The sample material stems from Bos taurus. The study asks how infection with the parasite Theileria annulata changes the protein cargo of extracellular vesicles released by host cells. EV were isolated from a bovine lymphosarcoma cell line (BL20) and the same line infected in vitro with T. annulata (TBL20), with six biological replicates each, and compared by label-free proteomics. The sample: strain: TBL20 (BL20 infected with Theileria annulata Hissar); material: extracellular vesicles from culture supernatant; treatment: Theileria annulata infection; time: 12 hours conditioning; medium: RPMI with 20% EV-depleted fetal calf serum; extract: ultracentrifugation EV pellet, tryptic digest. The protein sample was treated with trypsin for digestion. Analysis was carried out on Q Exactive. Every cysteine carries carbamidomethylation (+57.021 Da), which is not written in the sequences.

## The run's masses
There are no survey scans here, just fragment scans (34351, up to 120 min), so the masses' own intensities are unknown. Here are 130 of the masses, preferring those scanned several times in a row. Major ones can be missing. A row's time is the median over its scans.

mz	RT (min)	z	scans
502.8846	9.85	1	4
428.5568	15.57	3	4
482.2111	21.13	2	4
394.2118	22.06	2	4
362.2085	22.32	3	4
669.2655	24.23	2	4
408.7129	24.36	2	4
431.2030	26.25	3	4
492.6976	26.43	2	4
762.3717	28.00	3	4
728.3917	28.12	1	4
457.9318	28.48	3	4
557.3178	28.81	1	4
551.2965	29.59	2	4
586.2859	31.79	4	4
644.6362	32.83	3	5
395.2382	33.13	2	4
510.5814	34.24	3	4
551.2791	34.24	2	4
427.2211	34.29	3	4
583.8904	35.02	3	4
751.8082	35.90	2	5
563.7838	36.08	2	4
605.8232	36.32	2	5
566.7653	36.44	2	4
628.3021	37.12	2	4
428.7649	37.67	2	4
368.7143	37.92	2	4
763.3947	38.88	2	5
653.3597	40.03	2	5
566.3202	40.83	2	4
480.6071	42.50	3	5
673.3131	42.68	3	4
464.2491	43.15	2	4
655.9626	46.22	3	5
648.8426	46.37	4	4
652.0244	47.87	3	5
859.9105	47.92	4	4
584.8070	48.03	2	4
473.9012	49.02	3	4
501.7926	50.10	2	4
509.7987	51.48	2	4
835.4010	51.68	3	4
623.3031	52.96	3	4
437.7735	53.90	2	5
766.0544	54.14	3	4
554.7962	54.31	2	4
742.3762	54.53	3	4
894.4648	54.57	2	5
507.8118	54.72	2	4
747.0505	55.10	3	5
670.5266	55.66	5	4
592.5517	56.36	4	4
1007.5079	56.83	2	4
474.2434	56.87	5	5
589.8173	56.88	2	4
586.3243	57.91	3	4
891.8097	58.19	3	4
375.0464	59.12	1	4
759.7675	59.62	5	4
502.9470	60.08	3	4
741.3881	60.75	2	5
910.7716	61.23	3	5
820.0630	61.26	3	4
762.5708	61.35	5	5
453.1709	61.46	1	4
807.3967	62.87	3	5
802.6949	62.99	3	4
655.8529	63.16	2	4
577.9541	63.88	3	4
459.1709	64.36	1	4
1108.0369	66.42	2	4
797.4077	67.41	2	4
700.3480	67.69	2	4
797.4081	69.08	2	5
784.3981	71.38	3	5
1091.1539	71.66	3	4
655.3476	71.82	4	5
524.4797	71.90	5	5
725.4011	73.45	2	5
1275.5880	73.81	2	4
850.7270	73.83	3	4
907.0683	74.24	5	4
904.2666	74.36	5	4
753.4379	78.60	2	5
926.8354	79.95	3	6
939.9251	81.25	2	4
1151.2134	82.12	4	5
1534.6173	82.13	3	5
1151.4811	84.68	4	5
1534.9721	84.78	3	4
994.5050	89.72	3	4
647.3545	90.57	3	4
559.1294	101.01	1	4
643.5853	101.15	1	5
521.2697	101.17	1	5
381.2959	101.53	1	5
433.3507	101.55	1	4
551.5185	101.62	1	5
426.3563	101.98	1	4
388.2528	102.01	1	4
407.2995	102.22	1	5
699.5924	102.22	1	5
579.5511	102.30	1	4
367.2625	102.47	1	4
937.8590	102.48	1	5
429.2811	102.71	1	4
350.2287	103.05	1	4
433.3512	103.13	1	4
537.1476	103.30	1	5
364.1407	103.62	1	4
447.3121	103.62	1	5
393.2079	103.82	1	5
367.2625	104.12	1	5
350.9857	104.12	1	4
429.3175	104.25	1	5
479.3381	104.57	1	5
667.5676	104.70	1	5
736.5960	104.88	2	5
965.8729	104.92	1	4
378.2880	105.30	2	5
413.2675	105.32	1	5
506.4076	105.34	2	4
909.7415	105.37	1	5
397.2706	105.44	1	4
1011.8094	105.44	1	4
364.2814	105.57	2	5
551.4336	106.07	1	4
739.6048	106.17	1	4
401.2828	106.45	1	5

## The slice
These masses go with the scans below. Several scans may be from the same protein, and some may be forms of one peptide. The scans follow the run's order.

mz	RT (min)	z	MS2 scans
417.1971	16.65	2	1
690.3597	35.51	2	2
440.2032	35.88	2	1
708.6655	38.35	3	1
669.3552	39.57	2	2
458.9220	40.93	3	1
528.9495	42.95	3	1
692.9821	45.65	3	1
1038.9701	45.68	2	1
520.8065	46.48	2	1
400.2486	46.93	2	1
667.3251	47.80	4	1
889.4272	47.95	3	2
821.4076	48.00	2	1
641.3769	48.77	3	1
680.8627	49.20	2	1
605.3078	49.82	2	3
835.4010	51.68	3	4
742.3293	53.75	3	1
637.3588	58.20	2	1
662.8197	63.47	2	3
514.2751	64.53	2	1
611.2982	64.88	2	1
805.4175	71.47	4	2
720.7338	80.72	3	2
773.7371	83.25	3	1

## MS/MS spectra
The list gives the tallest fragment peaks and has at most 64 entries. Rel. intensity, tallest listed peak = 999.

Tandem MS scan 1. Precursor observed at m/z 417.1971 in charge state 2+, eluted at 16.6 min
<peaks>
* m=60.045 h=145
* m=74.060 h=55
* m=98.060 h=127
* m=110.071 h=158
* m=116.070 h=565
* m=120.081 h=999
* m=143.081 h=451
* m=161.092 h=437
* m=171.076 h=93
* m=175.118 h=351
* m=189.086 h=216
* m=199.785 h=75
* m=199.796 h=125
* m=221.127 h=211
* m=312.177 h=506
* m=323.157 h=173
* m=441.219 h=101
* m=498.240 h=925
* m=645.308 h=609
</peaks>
Match: STFGEHR
Conf.: 0.99
Not ruled out: none
Protein: Alpha-2-macroglobulin (A2M, Q7SIH1)
Matched peaks:
a1: 60.05
immonium T: 74.06
immonium H: 110.07
immonium F: 120.08
a2: 161.09
b2-H2O: 171.08
y1: 175.12
b2: 189.09
y2: 312.18
y5²⁺: 323.16
y3: 441.22
y4: 498.24
y5: 645.31

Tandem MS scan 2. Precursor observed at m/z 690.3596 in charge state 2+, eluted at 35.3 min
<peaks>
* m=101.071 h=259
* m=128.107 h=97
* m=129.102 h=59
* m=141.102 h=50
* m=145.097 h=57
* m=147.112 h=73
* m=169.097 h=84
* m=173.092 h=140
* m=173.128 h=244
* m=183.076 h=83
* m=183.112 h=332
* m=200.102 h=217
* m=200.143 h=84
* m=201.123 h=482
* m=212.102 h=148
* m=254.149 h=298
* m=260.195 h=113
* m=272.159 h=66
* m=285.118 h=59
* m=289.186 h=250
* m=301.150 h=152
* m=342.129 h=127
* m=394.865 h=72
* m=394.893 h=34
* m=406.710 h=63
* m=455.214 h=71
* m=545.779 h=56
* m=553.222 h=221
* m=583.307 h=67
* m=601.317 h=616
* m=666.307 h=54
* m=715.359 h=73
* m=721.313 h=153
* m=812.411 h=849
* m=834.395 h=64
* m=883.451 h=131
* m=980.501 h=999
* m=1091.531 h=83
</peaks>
Match: VTAQPAPNPEDLK
Conf.: 0.99
Not ruled out: none
Protein: Alpha-2-macroglobulin (A2M, Q7SIH1)
Matched peaks:
immonium Q: 101.07
y1-H2O: 129.10
int PA-CO: 141.10
int TA-CO: 145.10
y1: 147.11
int PA: 169.10
int TA: 173.09
a2: 173.13
b2-H2O: 183.11
int AQ: 200.10
b2: 201.12
int PN: 212.10
b3-H2O: 254.15
y2: 260.20
b3: 272.16
int TAQ: 301.15
int PED: 342.13
y7²⁺: 406.71
int PEDL: 455.21
y10-H2O²⁺: 545.78
int PNPED: 553.22
y5-H2O: 583.31
y5: 601.32
int PNPEDL: 666.31
y6: 715.36
y7: 812.41
y8: 883.45
y9: 980.50
y10-NH3: 1091.53

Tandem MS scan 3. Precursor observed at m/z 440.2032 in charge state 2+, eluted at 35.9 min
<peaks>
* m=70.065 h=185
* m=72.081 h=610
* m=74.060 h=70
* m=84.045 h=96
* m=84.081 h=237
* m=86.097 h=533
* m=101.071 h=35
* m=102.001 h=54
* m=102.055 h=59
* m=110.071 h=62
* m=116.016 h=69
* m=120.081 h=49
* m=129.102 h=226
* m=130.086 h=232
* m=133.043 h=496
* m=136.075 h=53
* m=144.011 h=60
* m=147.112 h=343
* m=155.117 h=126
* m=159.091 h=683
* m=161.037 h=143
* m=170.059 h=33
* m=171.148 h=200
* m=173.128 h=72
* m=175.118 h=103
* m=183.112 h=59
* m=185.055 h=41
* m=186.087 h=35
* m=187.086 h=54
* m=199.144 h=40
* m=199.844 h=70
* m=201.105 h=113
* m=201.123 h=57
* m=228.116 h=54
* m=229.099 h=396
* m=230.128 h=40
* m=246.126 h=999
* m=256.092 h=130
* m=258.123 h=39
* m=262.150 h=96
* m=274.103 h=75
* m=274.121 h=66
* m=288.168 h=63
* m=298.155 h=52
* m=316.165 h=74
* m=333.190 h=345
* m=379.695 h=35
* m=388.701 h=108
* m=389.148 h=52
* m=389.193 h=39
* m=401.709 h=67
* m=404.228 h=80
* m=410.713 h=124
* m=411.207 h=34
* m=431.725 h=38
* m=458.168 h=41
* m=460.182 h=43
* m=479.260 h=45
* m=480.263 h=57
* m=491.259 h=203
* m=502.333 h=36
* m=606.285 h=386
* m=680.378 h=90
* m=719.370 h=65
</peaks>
Match: CLDSAWK
Conf.: 0.99
Not ruled out: none
Protein: Alpha-2-macroglobulin (A2M, Q7SIH1)
Matched peaks:
immonium K-NH3: 84.08
immonium L/I: 86.10
y1-H2O: 129.10
y1-NH3: 130.09
a1: 133.04
y1: 147.11
immonium W: 159.09
int AW-CO: 230.13
a2: 246.13
int DSA-H2O: 256.09
int AW: 258.12
int DSA: 274.10
b2: 274.12
y2-NH3: 316.17
y2: 333.19
b3: 389.15
y3: 404.23
b4-H2O: 458.17
int DSAW: 460.18
y4: 491.26
y5: 606.29
y6: 719.37

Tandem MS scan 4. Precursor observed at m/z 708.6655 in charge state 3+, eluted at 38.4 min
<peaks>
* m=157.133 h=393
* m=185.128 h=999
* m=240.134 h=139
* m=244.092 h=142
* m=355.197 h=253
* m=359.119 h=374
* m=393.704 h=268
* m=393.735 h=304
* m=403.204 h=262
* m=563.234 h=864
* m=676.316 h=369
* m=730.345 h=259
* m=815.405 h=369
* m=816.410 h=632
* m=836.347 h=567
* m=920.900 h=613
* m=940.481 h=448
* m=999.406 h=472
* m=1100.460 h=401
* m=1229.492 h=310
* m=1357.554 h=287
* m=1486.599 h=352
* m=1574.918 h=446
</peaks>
Match: LAVPEKEQETYCICGNGR
Conf.: 0.99
Not ruled out: none
Protein: Alpha-2-macroglobulin (A2M, Q7SIH1)
Matched peaks:
a2: 157.13
b2: 185.13
int PEK: 355.20
y4: 403.20
y5: 563.23
y6: 676.32
y7: 836.35
y15²⁺: 920.90
y8: 999.41
y9: 1100.46
y10: 1229.49
y11: 1357.55
y12: 1486.60

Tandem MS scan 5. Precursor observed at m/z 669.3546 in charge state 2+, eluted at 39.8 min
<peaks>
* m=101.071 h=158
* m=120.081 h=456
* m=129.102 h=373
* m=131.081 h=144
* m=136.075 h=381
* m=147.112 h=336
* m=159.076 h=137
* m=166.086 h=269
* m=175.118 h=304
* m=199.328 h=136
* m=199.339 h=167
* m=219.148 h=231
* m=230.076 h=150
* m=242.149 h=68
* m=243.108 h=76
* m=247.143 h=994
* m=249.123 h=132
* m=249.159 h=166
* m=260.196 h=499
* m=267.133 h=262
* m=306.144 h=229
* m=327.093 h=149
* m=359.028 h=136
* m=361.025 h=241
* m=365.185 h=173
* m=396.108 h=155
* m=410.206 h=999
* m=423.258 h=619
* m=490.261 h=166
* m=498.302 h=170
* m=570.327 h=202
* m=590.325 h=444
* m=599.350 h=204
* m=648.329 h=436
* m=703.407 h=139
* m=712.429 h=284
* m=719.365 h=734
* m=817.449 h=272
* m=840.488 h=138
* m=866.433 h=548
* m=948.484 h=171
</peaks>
Match: KAAQVTIQSSGTF
Conf.: 0.99
Not ruled out: none
Protein: Alpha-2-macroglobulin (A2M, Q7SIH1)
Matched peaks:
immonium Q: 101.07
immonium F: 120.08
y1: 166.09
y2-H2O: 249.12
y2: 267.13
y3-H2O: 306.14
b5: 498.30
b6: 599.35
b7: 712.43
b8: 840.49

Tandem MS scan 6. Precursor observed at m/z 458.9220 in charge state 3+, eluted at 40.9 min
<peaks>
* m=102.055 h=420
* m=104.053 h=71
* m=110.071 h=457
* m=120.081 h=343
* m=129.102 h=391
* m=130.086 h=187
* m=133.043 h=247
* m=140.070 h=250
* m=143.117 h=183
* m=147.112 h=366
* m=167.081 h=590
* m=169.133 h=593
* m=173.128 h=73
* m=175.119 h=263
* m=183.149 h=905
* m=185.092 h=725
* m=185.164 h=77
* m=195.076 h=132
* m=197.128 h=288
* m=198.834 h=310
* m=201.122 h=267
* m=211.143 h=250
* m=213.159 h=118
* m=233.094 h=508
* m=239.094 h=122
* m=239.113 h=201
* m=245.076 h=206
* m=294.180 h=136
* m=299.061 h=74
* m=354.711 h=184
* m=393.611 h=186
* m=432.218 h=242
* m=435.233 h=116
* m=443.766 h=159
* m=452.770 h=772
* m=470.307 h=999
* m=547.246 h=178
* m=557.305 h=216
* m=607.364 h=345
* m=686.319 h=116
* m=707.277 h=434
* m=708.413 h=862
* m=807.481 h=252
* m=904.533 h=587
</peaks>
Match: EMPLPVTHPVVR
Conf.: 0.99
Not ruled out: none
Protein: Alpha-2-macroglobulin (A2M, Q7SIH1)
Matched peaks:
a1: 102.06
immonium M: 104.05
immonium H: 110.07
int PV-CO: 169.13
int VT-CO: 173.13
y1: 175.12
int PL-CO: 183.15
int PV: 197.13
int VT: 201.12
int PL: 211.14
a2: 233.09
int TH: 239.11
y6²⁺: 354.71
int PVTH: 435.23
y8-H2O²⁺: 443.77
y8²⁺: 452.77
y4: 470.31
y5: 607.36
y6: 708.41
y7: 807.48
y8: 904.53

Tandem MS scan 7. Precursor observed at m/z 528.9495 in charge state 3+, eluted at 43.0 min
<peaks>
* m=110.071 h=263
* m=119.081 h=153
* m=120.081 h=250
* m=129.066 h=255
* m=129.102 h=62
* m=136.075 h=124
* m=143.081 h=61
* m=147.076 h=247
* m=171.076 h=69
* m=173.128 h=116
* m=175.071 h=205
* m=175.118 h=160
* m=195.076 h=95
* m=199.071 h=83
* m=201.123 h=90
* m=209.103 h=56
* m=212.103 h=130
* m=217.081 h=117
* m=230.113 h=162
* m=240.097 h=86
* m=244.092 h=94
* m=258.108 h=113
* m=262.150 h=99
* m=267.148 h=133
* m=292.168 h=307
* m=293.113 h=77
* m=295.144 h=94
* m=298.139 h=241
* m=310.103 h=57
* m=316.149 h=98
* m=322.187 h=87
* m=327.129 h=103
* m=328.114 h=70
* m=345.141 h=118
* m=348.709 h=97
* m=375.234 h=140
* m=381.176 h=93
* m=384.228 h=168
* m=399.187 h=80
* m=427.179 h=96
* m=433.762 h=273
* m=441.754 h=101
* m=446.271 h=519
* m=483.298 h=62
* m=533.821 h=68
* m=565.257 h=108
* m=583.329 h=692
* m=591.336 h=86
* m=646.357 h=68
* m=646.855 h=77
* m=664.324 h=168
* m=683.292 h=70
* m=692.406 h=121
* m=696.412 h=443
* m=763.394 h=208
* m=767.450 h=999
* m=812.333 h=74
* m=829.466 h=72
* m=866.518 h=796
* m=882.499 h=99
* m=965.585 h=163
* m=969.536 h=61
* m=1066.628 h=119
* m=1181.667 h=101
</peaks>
Match: SSTQDTVVALHALSR
Conf.: 0.99
Not ruled out: none
Protein: Alpha-2-macroglobulin (A2M, Q7SIH1)
Matched peaks:
immonium H: 110.07
a2: 147.08
int TV-CO: 173.13
b2: 175.07
y1: 175.12
int DT-H2O: 199.07
int TV: 201.12
int HA: 209.10
int TQ-H2O: 212.10
int DT: 217.08
int TQ: 230.11
int QD: 244.09
b3-H2O: 258.11
y2: 262.15
y5²⁺: 292.17
int DTV-H2O: 298.14
int DTV: 316.15
int ALH: 322.19
int TQD-H2O: 327.13
int TQD: 345.14
y6²⁺: 348.71
y3: 375.23
y7²⁺: 384.23
y8²⁺: 433.76
y4: 446.27
y9²⁺: 483.30
y10²⁺: 533.82
y5: 583.33
y11²⁺: 591.34
y12-H2O²⁺: 646.36
y12-NH3²⁺: 646.86
y6: 696.41
y7: 767.45
y8: 866.52
y9: 965.59
y10: 1066.63
y11: 1181.67

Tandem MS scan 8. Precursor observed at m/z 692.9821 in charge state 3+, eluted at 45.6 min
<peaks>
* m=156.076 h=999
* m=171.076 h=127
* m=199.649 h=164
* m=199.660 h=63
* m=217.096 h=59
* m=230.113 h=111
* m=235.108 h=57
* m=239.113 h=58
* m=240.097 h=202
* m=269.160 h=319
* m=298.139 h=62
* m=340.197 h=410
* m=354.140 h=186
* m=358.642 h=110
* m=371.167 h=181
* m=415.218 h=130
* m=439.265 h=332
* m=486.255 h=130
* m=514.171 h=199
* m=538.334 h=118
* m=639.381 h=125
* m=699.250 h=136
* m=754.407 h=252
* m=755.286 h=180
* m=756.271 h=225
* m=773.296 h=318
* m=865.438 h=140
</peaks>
Match: QQNCQGGFSSTQDTVVALH
Conf.: 0.99
Not ruled out: none
Protein: Alpha-2-macroglobulin (A2M, Q7SIH1)
Matched peaks:
y1: 156.08
int FS-H2O: 217.10
int TQ: 230.11
int FS: 235.11
b2-H2O: 239.11
b2-NH3: 240.10
y2: 269.16
y3: 340.20
b3-NH3: 354.14
b3: 371.17
int DTVV: 415.22
y4: 439.27
b4-NH3: 514.17
y5: 538.33
y6: 639.38
b6-NH3: 699.25
y7: 754.41
b7-H2O: 755.29
b7-NH3: 756.27
b7: 773.30
y8-NH3: 865.44

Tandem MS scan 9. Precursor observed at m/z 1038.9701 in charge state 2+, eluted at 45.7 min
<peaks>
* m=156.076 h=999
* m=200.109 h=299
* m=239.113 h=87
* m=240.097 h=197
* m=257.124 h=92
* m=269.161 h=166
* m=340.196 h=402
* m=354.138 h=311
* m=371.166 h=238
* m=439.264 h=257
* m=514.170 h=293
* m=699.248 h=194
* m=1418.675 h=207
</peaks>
The same neutral mass as scan 8, at another charge and at about the same time. Shared peaks include scan 8's b3, y1, y2, y3 and y4.
Match: QQNCQGGFSSTQDTVVALH
Conf.: 0.90
Not ruled out: none
Protein: Alpha-2-macroglobulin (A2M, Q7SIH1)
Matched peaks:
y1: 156.08
b2-H2O: 239.11
b2-NH3: 240.10
b2: 257.12
y2: 269.16
y3: 340.20
b3-NH3: 354.14
b3: 371.17
y4: 439.26
b4-NH3: 514.17
b6-NH3: 699.25
y14: 1418.68

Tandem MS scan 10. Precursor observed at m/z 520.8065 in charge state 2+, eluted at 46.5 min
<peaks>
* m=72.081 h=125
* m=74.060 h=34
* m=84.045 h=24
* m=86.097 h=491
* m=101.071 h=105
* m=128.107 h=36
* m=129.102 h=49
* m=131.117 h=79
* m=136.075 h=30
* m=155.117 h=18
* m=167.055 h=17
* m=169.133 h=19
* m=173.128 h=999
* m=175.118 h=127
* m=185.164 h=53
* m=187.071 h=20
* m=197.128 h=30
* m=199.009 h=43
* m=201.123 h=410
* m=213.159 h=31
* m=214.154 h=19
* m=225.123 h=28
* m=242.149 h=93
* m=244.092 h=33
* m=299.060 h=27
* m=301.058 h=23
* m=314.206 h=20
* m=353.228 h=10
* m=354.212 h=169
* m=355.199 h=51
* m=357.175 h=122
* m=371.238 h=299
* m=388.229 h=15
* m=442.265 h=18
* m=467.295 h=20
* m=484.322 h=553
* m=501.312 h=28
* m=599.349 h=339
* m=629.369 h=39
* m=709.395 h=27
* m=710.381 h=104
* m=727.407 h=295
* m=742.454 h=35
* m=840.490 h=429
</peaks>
Match: TVLQDIPVR
Conf.: 0.99
Not ruled out: none
Protein: Alpha-2-macroglobulin (A2M, Q7SIH1)
Matched peaks:
immonium V: 72.08
a1: 74.06
immonium Q-NH3: 84.05
immonium L/I: 86.10
immonium Q: 101.07
int PV-CO: 169.13
a2: 173.13
y1: 175.12
int VL-CO: 185.16
int PV: 197.13
b2: 201.12
int VL: 213.16
int LQ-CO: 214.15
int LQ: 242.15
int QD: 244.09
b3: 314.21
y3-H2O: 353.23
y3-NH3: 354.21
y6-H2O²⁺: 355.20
int LQD: 357.18
y3: 371.24
b4: 442.27
y4-NH3: 467.30
y4: 484.32
y5: 599.35
y6-H2O: 709.40
y6-NH3: 710.38
y6: 727.41
y7: 840.49

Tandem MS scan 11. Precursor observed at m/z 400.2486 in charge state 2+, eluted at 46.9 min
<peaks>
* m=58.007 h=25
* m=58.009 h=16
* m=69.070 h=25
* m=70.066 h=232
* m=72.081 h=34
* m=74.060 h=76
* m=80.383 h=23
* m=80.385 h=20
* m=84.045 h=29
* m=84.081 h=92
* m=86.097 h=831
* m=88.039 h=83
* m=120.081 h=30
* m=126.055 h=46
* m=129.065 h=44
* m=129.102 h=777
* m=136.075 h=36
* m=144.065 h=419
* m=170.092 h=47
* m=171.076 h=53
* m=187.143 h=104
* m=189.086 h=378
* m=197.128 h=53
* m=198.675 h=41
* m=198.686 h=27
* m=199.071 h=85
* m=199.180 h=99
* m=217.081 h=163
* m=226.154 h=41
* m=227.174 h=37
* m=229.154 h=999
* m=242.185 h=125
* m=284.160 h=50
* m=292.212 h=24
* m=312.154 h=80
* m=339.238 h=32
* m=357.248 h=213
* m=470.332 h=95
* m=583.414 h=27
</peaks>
Match: DTIIKPL
Conf.: 0.95
Not ruled out: none
Protein: Alpha-2-macroglobulin (A2M, Q7SIH1)
Matched peaks:
immonium P: 70.07
immonium T: 74.06
immonium K-NH3: 84.08
immonium L/I: 86.10
a1: 88.04
a2: 189.09
b2-H2O: 199.07
int II-CO: 199.18
b2: 217.08
int KP: 226.15
int II: 227.17
y2: 229.15
int IK: 242.19
y5²⁺: 292.21
b3-H2O: 312.15
y3-H2O: 339.24
y3: 357.25
y4: 470.33
y5: 583.41

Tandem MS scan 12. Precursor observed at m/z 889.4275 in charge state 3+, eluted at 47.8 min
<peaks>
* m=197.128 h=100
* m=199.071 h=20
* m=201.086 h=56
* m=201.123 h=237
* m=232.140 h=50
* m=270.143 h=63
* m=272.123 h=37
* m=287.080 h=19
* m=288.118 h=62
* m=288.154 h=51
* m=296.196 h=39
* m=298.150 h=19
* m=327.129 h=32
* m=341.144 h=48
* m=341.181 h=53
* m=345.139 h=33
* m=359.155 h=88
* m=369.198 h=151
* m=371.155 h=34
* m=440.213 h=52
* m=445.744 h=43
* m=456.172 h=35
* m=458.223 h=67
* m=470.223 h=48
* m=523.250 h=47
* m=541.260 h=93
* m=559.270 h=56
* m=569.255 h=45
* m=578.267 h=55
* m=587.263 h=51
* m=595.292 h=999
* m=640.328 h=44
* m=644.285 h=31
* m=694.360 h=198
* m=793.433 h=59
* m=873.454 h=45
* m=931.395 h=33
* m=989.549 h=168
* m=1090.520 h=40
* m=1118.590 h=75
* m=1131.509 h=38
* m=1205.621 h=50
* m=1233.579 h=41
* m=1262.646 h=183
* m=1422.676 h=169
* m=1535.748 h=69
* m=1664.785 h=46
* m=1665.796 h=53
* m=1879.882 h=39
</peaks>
Match: TVSAEAVESQELCGSEVPVVPEHGR
Conf.: 0.99
Not ruled out: none
Protein: Alpha-2-macroglobulin (A2M, Q7SIH1)
Matched peaks:
int VP: 197.13
int AE: 201.09
b2: 201.12
y2: 232.14
b3-H2O: 270.14
int AEA: 272.12
int SAE: 288.12
b3: 288.15
int VPV: 296.20
y5²⁺: 298.15
int ESQ-H2O: 327.13
b4-H2O: 341.18
int ESQ: 345.14
int SAEA: 359.16
y3: 369.20
y8²⁺: 445.74
int SQEL: 458.22
b5-H2O: 470.22
b6-H2O: 541.26
b6: 559.27
y5-NH3: 578.27
y5: 595.29
b7-H2O: 640.33
y6: 694.36
y7: 793.43
y8-NH3: 873.45
y9: 989.55
y10: 1118.59
b11: 1131.51
y11: 1205.62
y23²⁺: 1233.58
y12: 1262.65
y13: 1422.68
y14: 1535.75
y15: 1664.79
y15 iso1: 1665.80
y17: 1879.88

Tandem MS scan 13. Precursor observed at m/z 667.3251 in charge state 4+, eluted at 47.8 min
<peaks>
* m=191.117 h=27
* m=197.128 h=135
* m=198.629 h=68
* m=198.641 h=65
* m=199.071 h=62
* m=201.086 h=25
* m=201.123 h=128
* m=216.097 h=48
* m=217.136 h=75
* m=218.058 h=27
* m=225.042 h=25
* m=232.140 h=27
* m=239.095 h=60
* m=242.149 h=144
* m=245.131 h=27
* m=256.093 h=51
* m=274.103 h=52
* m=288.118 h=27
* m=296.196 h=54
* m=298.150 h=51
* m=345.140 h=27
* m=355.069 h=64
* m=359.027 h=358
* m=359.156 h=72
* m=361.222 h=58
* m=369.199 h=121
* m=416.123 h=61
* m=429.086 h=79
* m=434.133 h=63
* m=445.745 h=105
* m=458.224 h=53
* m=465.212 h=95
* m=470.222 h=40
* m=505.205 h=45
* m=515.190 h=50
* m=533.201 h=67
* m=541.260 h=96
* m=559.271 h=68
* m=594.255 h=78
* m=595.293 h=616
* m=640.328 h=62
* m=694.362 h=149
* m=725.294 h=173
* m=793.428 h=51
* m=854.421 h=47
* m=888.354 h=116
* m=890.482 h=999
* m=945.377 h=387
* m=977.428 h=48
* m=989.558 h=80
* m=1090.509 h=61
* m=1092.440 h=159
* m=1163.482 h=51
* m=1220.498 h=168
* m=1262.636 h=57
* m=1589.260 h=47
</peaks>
Same neutral mass as scan 12, at another charge and at about the same time. The peaks in common include scan 12's y3, y5, y5²⁺, y6, y7, y8²⁺, y9 and y12.
Match: TVSAEAVESQELCGSEVPVVPEHGR
Conf.: 0.90
Not ruled out: none
Protein: Alpha-2-macroglobulin (A2M, Q7SIH1)
Matched peaks:
int VP: 197.13
int AE: 201.09
b2: 201.12
int SQ: 216.10
int CG: 218.06
y2: 232.14
int GSE-H2O: 256.09
int GSE: 274.10
int SAE: 288.12
int VPV: 296.20
y5²⁺: 298.15
int ESQ: 345.14
int SAEA: 359.16
y3: 369.20
int CGSE: 434.13
y8²⁺: 445.75
int SQEL: 458.22
b5-H2O: 470.22
b6-H2O: 541.26
b6: 559.27
y5: 595.29
b7-H2O: 640.33
y6: 694.36
y7: 793.43
y8: 890.48
y9: 989.56
y12: 1262.64

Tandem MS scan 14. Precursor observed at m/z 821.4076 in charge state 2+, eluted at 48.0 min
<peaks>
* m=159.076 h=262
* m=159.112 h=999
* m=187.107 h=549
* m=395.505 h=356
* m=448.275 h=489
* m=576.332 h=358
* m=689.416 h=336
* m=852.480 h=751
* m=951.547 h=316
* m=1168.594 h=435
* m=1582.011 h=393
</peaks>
Match: SVTGEGCVYLQTSLK
Conf.: 0.99
Not ruled out: none
Protein: Alpha-2-macroglobulin (A2M, Q7SIH1)
Matched peaks:
int TG: 159.08
a2: 159.11
b2: 187.11
y4: 448.28
y5: 576.33
y6: 689.42
y7: 852.48
y8: 951.55
y10: 1168.59

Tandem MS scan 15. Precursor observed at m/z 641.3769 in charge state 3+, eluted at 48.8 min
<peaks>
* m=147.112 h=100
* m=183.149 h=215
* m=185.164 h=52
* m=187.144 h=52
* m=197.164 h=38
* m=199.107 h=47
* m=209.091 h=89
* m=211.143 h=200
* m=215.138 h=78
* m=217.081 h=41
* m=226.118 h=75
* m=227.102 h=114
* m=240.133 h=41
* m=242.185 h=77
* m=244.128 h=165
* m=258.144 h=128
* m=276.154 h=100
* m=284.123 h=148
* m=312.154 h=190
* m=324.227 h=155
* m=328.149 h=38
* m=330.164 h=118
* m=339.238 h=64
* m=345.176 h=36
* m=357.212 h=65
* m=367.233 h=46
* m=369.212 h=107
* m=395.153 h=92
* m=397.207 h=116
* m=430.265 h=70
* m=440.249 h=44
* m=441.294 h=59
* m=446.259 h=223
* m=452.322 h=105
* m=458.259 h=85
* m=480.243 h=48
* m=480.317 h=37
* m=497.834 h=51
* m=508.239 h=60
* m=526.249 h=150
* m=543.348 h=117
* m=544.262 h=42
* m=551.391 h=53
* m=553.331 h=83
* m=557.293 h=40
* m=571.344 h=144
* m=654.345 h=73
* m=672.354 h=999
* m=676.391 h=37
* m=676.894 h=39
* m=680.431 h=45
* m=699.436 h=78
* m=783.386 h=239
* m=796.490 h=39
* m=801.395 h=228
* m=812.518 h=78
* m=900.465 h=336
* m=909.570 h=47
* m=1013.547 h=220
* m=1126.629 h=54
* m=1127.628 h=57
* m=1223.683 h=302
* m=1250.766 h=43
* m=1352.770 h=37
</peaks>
Match: KDTIIKPLLVEPEGLEK
Conf.: 0.99
Not ruled out: none
Protein: Alpha-2-macroglobulin (A2M, Q7SIH1)
Matched peaks:
y1: 147.11
int PL-CO: 183.15
int TI-CO: 187.14
int PL: 211.14
int TI: 215.14
int DT: 217.08
b2-H2O: 226.12
b2-NH3: 227.10
int IK: 242.19
b2: 244.13
y2-H2O: 258.14
y2: 276.15
int PEG: 284.12
int DTI-H2O: 312.15
int PLL: 324.23
b3-NH3: 328.15
int DTI: 330.16
int IKP: 339.24
b3: 345.18
int PEGL: 397.21
a4: 430.27
b4-H2O: 440.25
y4: 446.26
int IIKP: 452.32
b4: 458.26
int PEGLE: 526.25
a5: 543.35
b5-H2O: 553.33
y5-H2O: 557.29
b5: 571.34
y6-H2O: 654.35
y6: 672.35
y12²⁺: 676.39
y12²⁺ iso1: 676.89
b6: 699.44
y7-H2O: 783.39
b7: 796.49
y7: 801.40
y8: 900.47
b8: 909.57
y9: 1013.55
y10: 1126.63
y10 iso1: 1127.63
y11: 1223.68
b11: 1250.77

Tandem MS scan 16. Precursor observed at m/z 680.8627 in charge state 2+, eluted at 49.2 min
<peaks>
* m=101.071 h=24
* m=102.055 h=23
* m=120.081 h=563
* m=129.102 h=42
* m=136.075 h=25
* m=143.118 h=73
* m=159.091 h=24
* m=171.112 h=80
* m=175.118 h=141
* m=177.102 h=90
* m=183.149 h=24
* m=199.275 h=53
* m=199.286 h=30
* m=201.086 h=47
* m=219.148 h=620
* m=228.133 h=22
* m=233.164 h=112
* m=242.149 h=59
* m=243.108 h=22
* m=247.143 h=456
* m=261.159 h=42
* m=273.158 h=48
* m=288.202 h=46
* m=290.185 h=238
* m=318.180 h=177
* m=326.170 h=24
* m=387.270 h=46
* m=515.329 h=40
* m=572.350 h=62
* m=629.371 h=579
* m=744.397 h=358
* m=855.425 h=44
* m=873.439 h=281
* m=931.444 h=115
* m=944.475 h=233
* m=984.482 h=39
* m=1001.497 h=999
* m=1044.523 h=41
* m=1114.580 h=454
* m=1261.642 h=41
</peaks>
Match: VFLGAEDGGQVLR
Conf.: 0.99
Not ruled out: none
Protein: Alpha-2-macroglobulin (A2M, Q7SIH1)
Matched peaks:
immonium Q: 101.07
immonium E: 102.06
immonium F: 120.08
int LG-CO: 143.12
int LG: 171.11
y1: 175.12
int AE: 201.09
a2: 219.15
int QV: 228.13
int FL-CO: 233.16
int LGA: 242.15
int GGQ: 243.11
b2: 247.14
int FL: 261.16
y2: 288.20
int FLG: 318.18
y3: 387.27
y4: 515.33
y5: 572.35
y6: 629.37
y7: 744.40
y8-H2O: 855.43
y8: 873.44
y9: 944.48
y10: 1001.50
y11: 1114.58
y12: 1261.64

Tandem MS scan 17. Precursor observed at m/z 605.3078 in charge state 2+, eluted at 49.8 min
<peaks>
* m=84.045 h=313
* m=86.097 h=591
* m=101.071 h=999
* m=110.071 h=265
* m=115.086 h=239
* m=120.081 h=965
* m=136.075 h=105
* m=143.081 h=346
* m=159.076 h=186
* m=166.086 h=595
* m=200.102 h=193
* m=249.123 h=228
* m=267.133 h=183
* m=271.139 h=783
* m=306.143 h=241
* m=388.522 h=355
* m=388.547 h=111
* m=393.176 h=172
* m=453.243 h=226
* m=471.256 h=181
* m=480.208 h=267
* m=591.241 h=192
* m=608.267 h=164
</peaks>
Compared with scan 5, this peptide measures about 128.09 Da lighter. The peaks in common include scan 5's y1 and y2. Moved by the same mass: scan 5's b6 to 471.26 (b5 here).
Match: AAQVTIQSSGTF
Conf.: 0.90
Not ruled out: none
Protein: Alpha-2-macroglobulin (A2M, Q7SIH1)
Matched peaks:
immonium Q-NH3: 84.05
immonium L/I: 86.10
immonium Q: 101.07
a2: 115.09
immonium F: 120.08
b2: 143.08
int GT: 159.08
y1: 166.09
int AQ: 200.10
y2-H2O: 249.12
y2: 267.13
b3: 271.14
y3-H2O: 306.14
y4-H2O: 393.18
b5-H2O: 453.24
b5: 471.26
y5-H2O: 480.21
y6-H2O: 608.27

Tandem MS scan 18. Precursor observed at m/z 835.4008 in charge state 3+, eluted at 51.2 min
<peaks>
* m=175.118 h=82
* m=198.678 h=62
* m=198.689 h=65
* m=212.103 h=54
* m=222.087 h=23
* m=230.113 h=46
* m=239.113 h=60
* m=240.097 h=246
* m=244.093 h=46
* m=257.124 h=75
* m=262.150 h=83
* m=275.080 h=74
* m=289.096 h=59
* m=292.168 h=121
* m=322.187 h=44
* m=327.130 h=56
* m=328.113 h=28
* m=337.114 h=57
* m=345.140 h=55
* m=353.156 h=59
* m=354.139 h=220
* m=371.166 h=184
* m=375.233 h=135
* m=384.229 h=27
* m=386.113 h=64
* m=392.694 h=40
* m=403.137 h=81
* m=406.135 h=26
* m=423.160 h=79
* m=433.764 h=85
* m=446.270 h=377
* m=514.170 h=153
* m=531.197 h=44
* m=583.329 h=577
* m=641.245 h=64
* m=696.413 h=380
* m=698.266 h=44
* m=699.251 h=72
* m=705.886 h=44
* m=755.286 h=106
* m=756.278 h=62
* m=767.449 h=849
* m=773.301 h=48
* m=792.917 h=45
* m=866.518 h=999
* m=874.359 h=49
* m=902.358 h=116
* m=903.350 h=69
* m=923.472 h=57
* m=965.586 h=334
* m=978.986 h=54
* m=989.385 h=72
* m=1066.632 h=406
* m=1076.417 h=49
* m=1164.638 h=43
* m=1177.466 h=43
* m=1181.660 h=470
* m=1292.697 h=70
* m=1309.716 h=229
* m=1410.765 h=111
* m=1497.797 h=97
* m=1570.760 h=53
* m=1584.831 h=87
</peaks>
Relative to scan 9, the neutral mass is about 427.25 Da heavier. The peaks in common include that scan's b2 and b3. Shifted by that mass: scan 9's y1 to 583.33 (y5 here), y2 to 696.41 (y6 here), y3 to 767.45 (y7 here), y4 to 866.52 (y8 here).
Match: QQNCQGGFSSTQDTVVALHALSR
Conf.: 0.99
Not ruled out: none
Protein: Alpha-2-macroglobulin (A2M, Q7SIH1)
Matched peaks:
y1: 175.12
int TQ-H2O: 212.10
int TQ: 230.11
b2-H2O: 239.11
b2-NH3: 240.10
int QD: 244.09
b2: 257.12
y2: 262.15
int NC: 275.08
int CQ: 289.10
y5²⁺: 292.17
int ALH: 322.19
int TQD-H2O: 327.13
int TQD: 345.14
b3-H2O: 353.16
b3-NH3: 354.14
b3: 371.17
y3: 375.23
y7²⁺: 384.23
int QNC: 403.14
y8²⁺: 433.76
y4: 446.27
b4-NH3: 514.17
b4: 531.20
y5: 583.33
b5-H2O: 641.25
y6: 696.41
b6-H2O: 698.27
b6-NH3: 699.25
y13²⁺: 705.89
b7-H2O: 755.29
y7: 767.45
b7: 773.30
y15²⁺: 792.92
y8: 866.52
b8-H2O: 902.36
y18²⁺: 923.47
y9: 965.59
y19-NH3²⁺: 978.99
b9-H2O: 989.39
y10: 1066.63
b10-H2O: 1076.42
y11-NH3: 1164.64
b11-H2O: 1177.47
y11: 1181.66
y12-NH3: 1292.70
y12: 1309.72
y13: 1410.77
y14: 1497.80
y15: 1584.83

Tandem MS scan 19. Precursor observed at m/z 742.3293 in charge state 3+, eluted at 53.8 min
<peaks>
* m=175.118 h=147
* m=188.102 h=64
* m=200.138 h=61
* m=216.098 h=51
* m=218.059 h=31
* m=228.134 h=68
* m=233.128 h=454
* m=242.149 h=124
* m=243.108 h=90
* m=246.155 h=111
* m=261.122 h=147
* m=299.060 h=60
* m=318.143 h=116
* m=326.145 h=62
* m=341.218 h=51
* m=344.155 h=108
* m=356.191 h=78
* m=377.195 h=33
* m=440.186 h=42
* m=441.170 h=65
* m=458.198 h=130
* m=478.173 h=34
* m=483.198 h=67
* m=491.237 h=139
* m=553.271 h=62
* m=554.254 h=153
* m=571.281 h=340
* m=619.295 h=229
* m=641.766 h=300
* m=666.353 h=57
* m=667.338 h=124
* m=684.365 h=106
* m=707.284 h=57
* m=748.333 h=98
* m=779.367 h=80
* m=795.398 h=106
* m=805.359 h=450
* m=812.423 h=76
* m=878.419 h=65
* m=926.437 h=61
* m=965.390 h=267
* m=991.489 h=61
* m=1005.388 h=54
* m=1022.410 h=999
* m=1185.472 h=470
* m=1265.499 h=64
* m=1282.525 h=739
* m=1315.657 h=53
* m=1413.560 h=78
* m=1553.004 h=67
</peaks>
Match: NTQNLLQMPYGCGEQNMAR
Conf.: 0.99
Not ruled out: none
Protein: Alpha-2-macroglobulin (A2M, Q7SIH1)
Matched peaks:
y1: 175.12
a2: 188.10
int NL-CO: 200.14
b2: 216.10
int GC: 218.06
int NL: 228.13
int PY-CO: 233.13
int LQ: 242.15
int QN: 243.11
y2: 246.16
int PY: 261.12
int PYG: 318.14
b3-H2O: 326.15
int NLL: 341.22
b3: 344.16
int QNL: 356.19
y3: 377.20
b4-H2O: 440.19
b4-NH3: 441.17
b4: 458.20
int PYGC: 478.17
y8²⁺: 483.20
y4: 491.24
b5-H2O: 553.27
b5-NH3: 554.25
b5: 571.28
y5: 619.30
y11²⁺: 641.77
b6-H2O: 666.35
b6-NH3: 667.34
b6: 684.37
y12²⁺: 707.28
y6: 748.33
b7-NH3: 795.40
y7: 805.36
b7: 812.42
b8-NH3: 926.44
y8: 965.39
y9-NH3: 1005.39
y9: 1022.41
y10: 1185.47
y11-NH3: 1265.50
y11: 1282.53
y12: 1413.56

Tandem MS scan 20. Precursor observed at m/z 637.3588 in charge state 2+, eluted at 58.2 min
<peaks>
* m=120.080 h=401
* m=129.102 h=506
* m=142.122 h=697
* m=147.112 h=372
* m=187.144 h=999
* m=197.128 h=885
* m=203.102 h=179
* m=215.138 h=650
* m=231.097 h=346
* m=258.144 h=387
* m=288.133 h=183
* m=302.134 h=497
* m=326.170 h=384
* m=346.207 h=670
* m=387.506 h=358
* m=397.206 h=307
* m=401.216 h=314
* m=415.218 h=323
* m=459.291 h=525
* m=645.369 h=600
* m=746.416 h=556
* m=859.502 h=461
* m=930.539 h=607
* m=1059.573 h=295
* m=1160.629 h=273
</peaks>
Match: ITEALTWLAQK
Conf.: 0.99
Not ruled out: none
Protein: Alpha-2-macroglobulin (A2M, Q7SIH1)
Matched peaks:
y1-H2O: 129.10
y1: 147.11
a2: 187.14
b2-H2O: 197.13
int TE-CO: 203.10
b2: 215.14
int TE: 231.10
y2-NH3: 258.14
int TW: 288.13
int TEA: 302.13
b3-H2O: 326.17
y3: 346.21
b4-H2O: 397.21
int LTW: 401.22
b4: 415.22
y4: 459.29
y5: 645.37
y6: 746.42
y7: 859.50
y8: 930.54
y9: 1059.57
y10: 1160.63

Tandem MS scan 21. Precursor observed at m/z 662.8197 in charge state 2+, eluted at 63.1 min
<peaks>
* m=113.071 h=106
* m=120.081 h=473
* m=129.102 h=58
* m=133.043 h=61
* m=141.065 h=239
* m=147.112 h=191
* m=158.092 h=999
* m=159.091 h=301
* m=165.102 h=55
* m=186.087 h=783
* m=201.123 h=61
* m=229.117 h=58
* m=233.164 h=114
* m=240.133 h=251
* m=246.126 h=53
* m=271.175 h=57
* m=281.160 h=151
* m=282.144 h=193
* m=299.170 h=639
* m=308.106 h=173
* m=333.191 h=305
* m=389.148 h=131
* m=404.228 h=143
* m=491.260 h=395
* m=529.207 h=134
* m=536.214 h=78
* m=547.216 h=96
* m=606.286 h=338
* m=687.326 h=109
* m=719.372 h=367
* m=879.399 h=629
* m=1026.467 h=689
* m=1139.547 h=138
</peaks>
Compared with scan 3, this peptide measures about 445.23 Da heavier. Recurring here: that scan's y1, y2, y3, y4, y5 and y6.
Match: NALFCLDSAWK
Conf.: 0.99
Not ruled out: none
Protein: Alpha-2-macroglobulin (A2M, Q7SIH1)
Matched peaks:
immonium F: 120.08
y1-H2O: 129.10
immonium C(cam): 133.04
y1: 147.11
a2: 158.09
immonium W: 159.09
b2: 186.09
int LD-CO: 201.12
int LD: 229.12
a3: 271.18
b3-H2O: 281.16
b3-NH3: 282.14
b3: 299.17
int FC: 308.11
y2: 333.19
int CLD: 389.15
y3: 404.23
y4: 491.26
int FCLD: 536.21
y5: 606.29
y6: 719.37
y7: 879.40
y8: 1026.47
y9: 1139.55

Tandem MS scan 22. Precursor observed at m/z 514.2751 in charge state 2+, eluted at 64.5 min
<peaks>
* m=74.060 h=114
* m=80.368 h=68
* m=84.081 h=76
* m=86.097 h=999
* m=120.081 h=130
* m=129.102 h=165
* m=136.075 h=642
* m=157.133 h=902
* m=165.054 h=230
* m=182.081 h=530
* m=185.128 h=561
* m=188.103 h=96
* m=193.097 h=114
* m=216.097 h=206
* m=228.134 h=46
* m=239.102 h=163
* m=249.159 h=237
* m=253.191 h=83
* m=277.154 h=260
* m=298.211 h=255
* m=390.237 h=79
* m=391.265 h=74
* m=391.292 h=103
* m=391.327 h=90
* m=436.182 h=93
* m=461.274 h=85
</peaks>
Match: AILYLNTGY
Conf.: 0.99
Not ruled out: none
Protein: Alpha-2-macroglobulin (A2M, Q7SIH1)
Matched peaks:
immonium T: 74.06
immonium L/I: 86.10
immonium Y: 136.08
a2: 157.13
y1: 182.08
b2: 185.13
int NT-CO: 188.10
int NT: 216.10
int LN: 228.13
y2: 239.10
int LY-CO: 249.16
int LY: 277.15
b3: 298.21
int ILY: 390.24
y4-H2O: 436.18
b4: 461.27

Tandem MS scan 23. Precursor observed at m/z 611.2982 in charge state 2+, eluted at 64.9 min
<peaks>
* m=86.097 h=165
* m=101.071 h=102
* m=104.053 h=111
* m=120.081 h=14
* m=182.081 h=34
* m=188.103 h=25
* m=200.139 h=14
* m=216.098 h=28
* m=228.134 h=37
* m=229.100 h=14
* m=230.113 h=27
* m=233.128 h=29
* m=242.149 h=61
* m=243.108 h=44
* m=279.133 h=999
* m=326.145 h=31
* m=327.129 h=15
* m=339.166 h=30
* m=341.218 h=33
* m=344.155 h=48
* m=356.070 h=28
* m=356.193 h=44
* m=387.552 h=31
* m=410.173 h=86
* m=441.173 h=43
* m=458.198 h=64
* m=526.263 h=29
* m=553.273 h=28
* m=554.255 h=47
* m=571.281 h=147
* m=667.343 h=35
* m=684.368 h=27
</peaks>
Compared with scan 19, this peptide measures about 1003.38 Da lighter. Shared peaks include scan 19's b2, b3, b4, b5 and b6. Shifted by that mass: scan 19's y11 to 279.13 (y2 here), y12 to 410.17 (y3 here).
Match: NTQNLLQMPY
Conf.: 0.99
Not ruled out: none
Protein: Alpha-2-macroglobulin (A2M, Q7SIH1)
Matched peaks:
immonium L/I: 86.10
immonium Q: 101.07
immonium M: 104.05
y1: 182.08
a2: 188.10
int NL-CO: 200.14
b2: 216.10
int NL: 228.13
int MP: 229.10
int TQ: 230.11
int LQ: 242.15
int QN: 243.11
y2: 279.13
b3-H2O: 326.15
b3-NH3: 327.13
int NLL: 341.22
b3: 344.16
int QNL: 356.19
y3: 410.17
b4-NH3: 441.17
b4: 458.20
b5-H2O: 553.27
b5-NH3: 554.26
b5: 571.28
b6-NH3: 667.34
b6: 684.37

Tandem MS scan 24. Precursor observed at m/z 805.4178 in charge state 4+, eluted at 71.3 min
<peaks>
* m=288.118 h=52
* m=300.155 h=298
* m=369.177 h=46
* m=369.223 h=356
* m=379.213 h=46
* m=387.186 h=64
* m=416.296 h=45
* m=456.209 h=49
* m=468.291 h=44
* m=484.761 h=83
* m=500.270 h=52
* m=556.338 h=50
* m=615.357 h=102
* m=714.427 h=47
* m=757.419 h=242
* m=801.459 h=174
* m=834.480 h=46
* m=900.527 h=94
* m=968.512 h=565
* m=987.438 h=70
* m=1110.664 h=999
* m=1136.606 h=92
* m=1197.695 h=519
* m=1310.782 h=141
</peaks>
Match: APSAEVEMTAYVILAHVTAQPAPNPEDLKR
Conf.: 0.60
Not ruled out: none
Protein: Alpha-2-macroglobulin (A2M, Q7SIH1), if the peptide is right
Matched peaks:
int SAE: 288.12
y6²⁺: 379.21
int SAEV: 387.19
y3: 416.30
b5: 456.21
y8²⁺: 484.76
y6: 757.42
y8: 968.51
b10: 987.44
y10: 1136.61
Probably co-isolated: AEVLSPIVSVFVPPR, 2+, precursor 805.47. Ions: b3 300.16, y3 369.22, y4 468.29, b5 500.27, y5 615.36, y6 714.43, y7 801.46, y8 900.53, y10 1110.66, y11 1197.70, y12 1310.78

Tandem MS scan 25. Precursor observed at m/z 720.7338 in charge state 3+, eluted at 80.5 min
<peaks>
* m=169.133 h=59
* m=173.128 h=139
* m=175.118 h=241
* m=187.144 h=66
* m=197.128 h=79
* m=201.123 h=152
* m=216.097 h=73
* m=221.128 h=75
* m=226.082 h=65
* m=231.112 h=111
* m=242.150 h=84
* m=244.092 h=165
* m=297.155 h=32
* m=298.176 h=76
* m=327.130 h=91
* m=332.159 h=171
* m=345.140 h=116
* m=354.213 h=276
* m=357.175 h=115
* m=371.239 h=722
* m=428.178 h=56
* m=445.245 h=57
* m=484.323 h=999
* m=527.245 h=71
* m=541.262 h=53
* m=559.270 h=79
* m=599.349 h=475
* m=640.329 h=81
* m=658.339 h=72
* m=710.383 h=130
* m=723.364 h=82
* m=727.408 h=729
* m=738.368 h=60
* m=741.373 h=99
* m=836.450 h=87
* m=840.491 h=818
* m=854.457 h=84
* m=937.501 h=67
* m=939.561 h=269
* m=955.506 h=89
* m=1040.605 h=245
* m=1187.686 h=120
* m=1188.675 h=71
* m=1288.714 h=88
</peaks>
Compared with scan 10, the neutral mass is about 1119.58 Da heavier. The peaks in common include that scan's y1, y3, y4, y5, y6 and y7.
Match: VTNETLTLTFTVLQDIPVR
Conf.: 0.99
Not ruled out: none
Protein: Alpha-2-macroglobulin (A2M, Q7SIH1)
Matched peaks:
int PV-CO: 169.13
a2: 173.13
y1: 175.12
int PV: 197.13
b2: 201.12
int TN: 216.10
int NE-H2O: 226.08
int LQ: 242.15
int NE: 244.09
b3-H2O: 297.16
int TNE-H2O: 327.13
int TNE: 345.14
y3-NH3: 354.21
int LQD: 357.18
y3: 371.24
y4: 484.32
b5-H2O: 527.25
y5: 599.35
b6-H2O: 640.33
b6: 658.34
y6-NH3: 710.38
y6: 727.41
b7-H2O: 741.37
y7: 840.49
b8-H2O: 854.46
y8: 939.56
b9-H2O: 955.51
y9: 1040.61
y11: 1288.71

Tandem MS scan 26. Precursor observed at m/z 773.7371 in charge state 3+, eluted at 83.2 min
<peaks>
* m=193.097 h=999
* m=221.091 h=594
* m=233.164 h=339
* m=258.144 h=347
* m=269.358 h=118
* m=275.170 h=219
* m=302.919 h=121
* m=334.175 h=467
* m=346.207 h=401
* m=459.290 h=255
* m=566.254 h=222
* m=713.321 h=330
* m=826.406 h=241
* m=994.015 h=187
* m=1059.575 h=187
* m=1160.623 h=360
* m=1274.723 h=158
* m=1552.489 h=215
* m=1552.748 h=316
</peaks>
Compared with scan 20, this peptide measures about 1045.49 Da heavier. Shared peaks include scan 20's y3, y4, y9 and y10.
Match: GYIFIDEAHITEALTWLAQK
Conf.: 0.90
Not ruled out: none
Protein: Alpha-2-macroglobulin (A2M, Q7SIH1)
Matched peaks:
a2: 193.10
b2: 221.09
y2-NH3: 258.14
y2: 275.17
b3: 334.18
y3: 346.21
y4: 459.29
y9: 1059.58
y10: 1160.62

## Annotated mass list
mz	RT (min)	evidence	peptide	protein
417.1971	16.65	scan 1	STFGEHR	A2M
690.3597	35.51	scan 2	VTAQPAPNPEDLK	A2M
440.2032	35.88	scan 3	CLDSAWK	A2M
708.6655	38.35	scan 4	LAVPEKEQETYCICGNGR	A2M
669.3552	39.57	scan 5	KAAQVTIQSSGTF	A2M
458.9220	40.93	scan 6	EMPLPVTHPVVR	A2M
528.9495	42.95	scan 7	SSTQDTVVALHALSR	A2M
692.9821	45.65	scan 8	QQNCQGGFSSTQDTVVALH	A2M
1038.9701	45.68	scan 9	QQNCQGGFSSTQDTVVALH	A2M
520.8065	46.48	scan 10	TVLQDIPVR	A2M
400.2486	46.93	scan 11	DTIIKPL	A2M
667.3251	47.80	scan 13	TVSAEAVESQELCGSEVPVVPEHGR	A2M
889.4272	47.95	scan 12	TVSAEAVESQELCGSEVPVVPEHGR	A2M
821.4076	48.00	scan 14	SVTGEGCVYLQTSLK	A2M
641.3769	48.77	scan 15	KDTIIKPLLVEPEGLEK	A2M
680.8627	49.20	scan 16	VFLGAEDGGQVLR	A2M
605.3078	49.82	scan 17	AAQVTIQSSGTF	A2M
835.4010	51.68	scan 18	QQNCQGGFSSTQDTVVALHALSR	A2M
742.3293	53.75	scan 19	NTQNLLQMPYGCGEQNMAR	A2M
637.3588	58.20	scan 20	ITEALTWLAQK	A2M
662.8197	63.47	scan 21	NALFCLDSAWK	A2M
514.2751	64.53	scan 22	AILYLNTGY	A2M
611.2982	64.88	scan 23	NTQNLLQMPY	A2M
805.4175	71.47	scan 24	APSAEVEMTAYVILAHVTAQPAPNPEDLKR (uncertain)	A2M, if the peptide is right
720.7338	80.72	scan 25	VTNETLTLTFTVLQDIPVR	A2M
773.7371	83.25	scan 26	GYIFIDEAHITEALTWLAQK	A2M

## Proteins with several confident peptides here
- Scans 1, 2, 3, 4, 5, 6, 7, 8, 9, 10, 11, 12, 13, 14, 15, 16, 17, 18, 19, 20, 21, 22, 23, 25 and 26: 23 peptides of Alpha-2-macroglobulin (A2M, Q7SIH1). These scans cover residues 837-854, 872-913, 928-940, 998-1016, 1041-1049, 1063-1069, 1091-1110, 1148-1170, 1254-1266, 1278-1300, 1311-1323, 1352-1366 and 1458-1476 of its 1510 residues. Scan 24 may belong here too.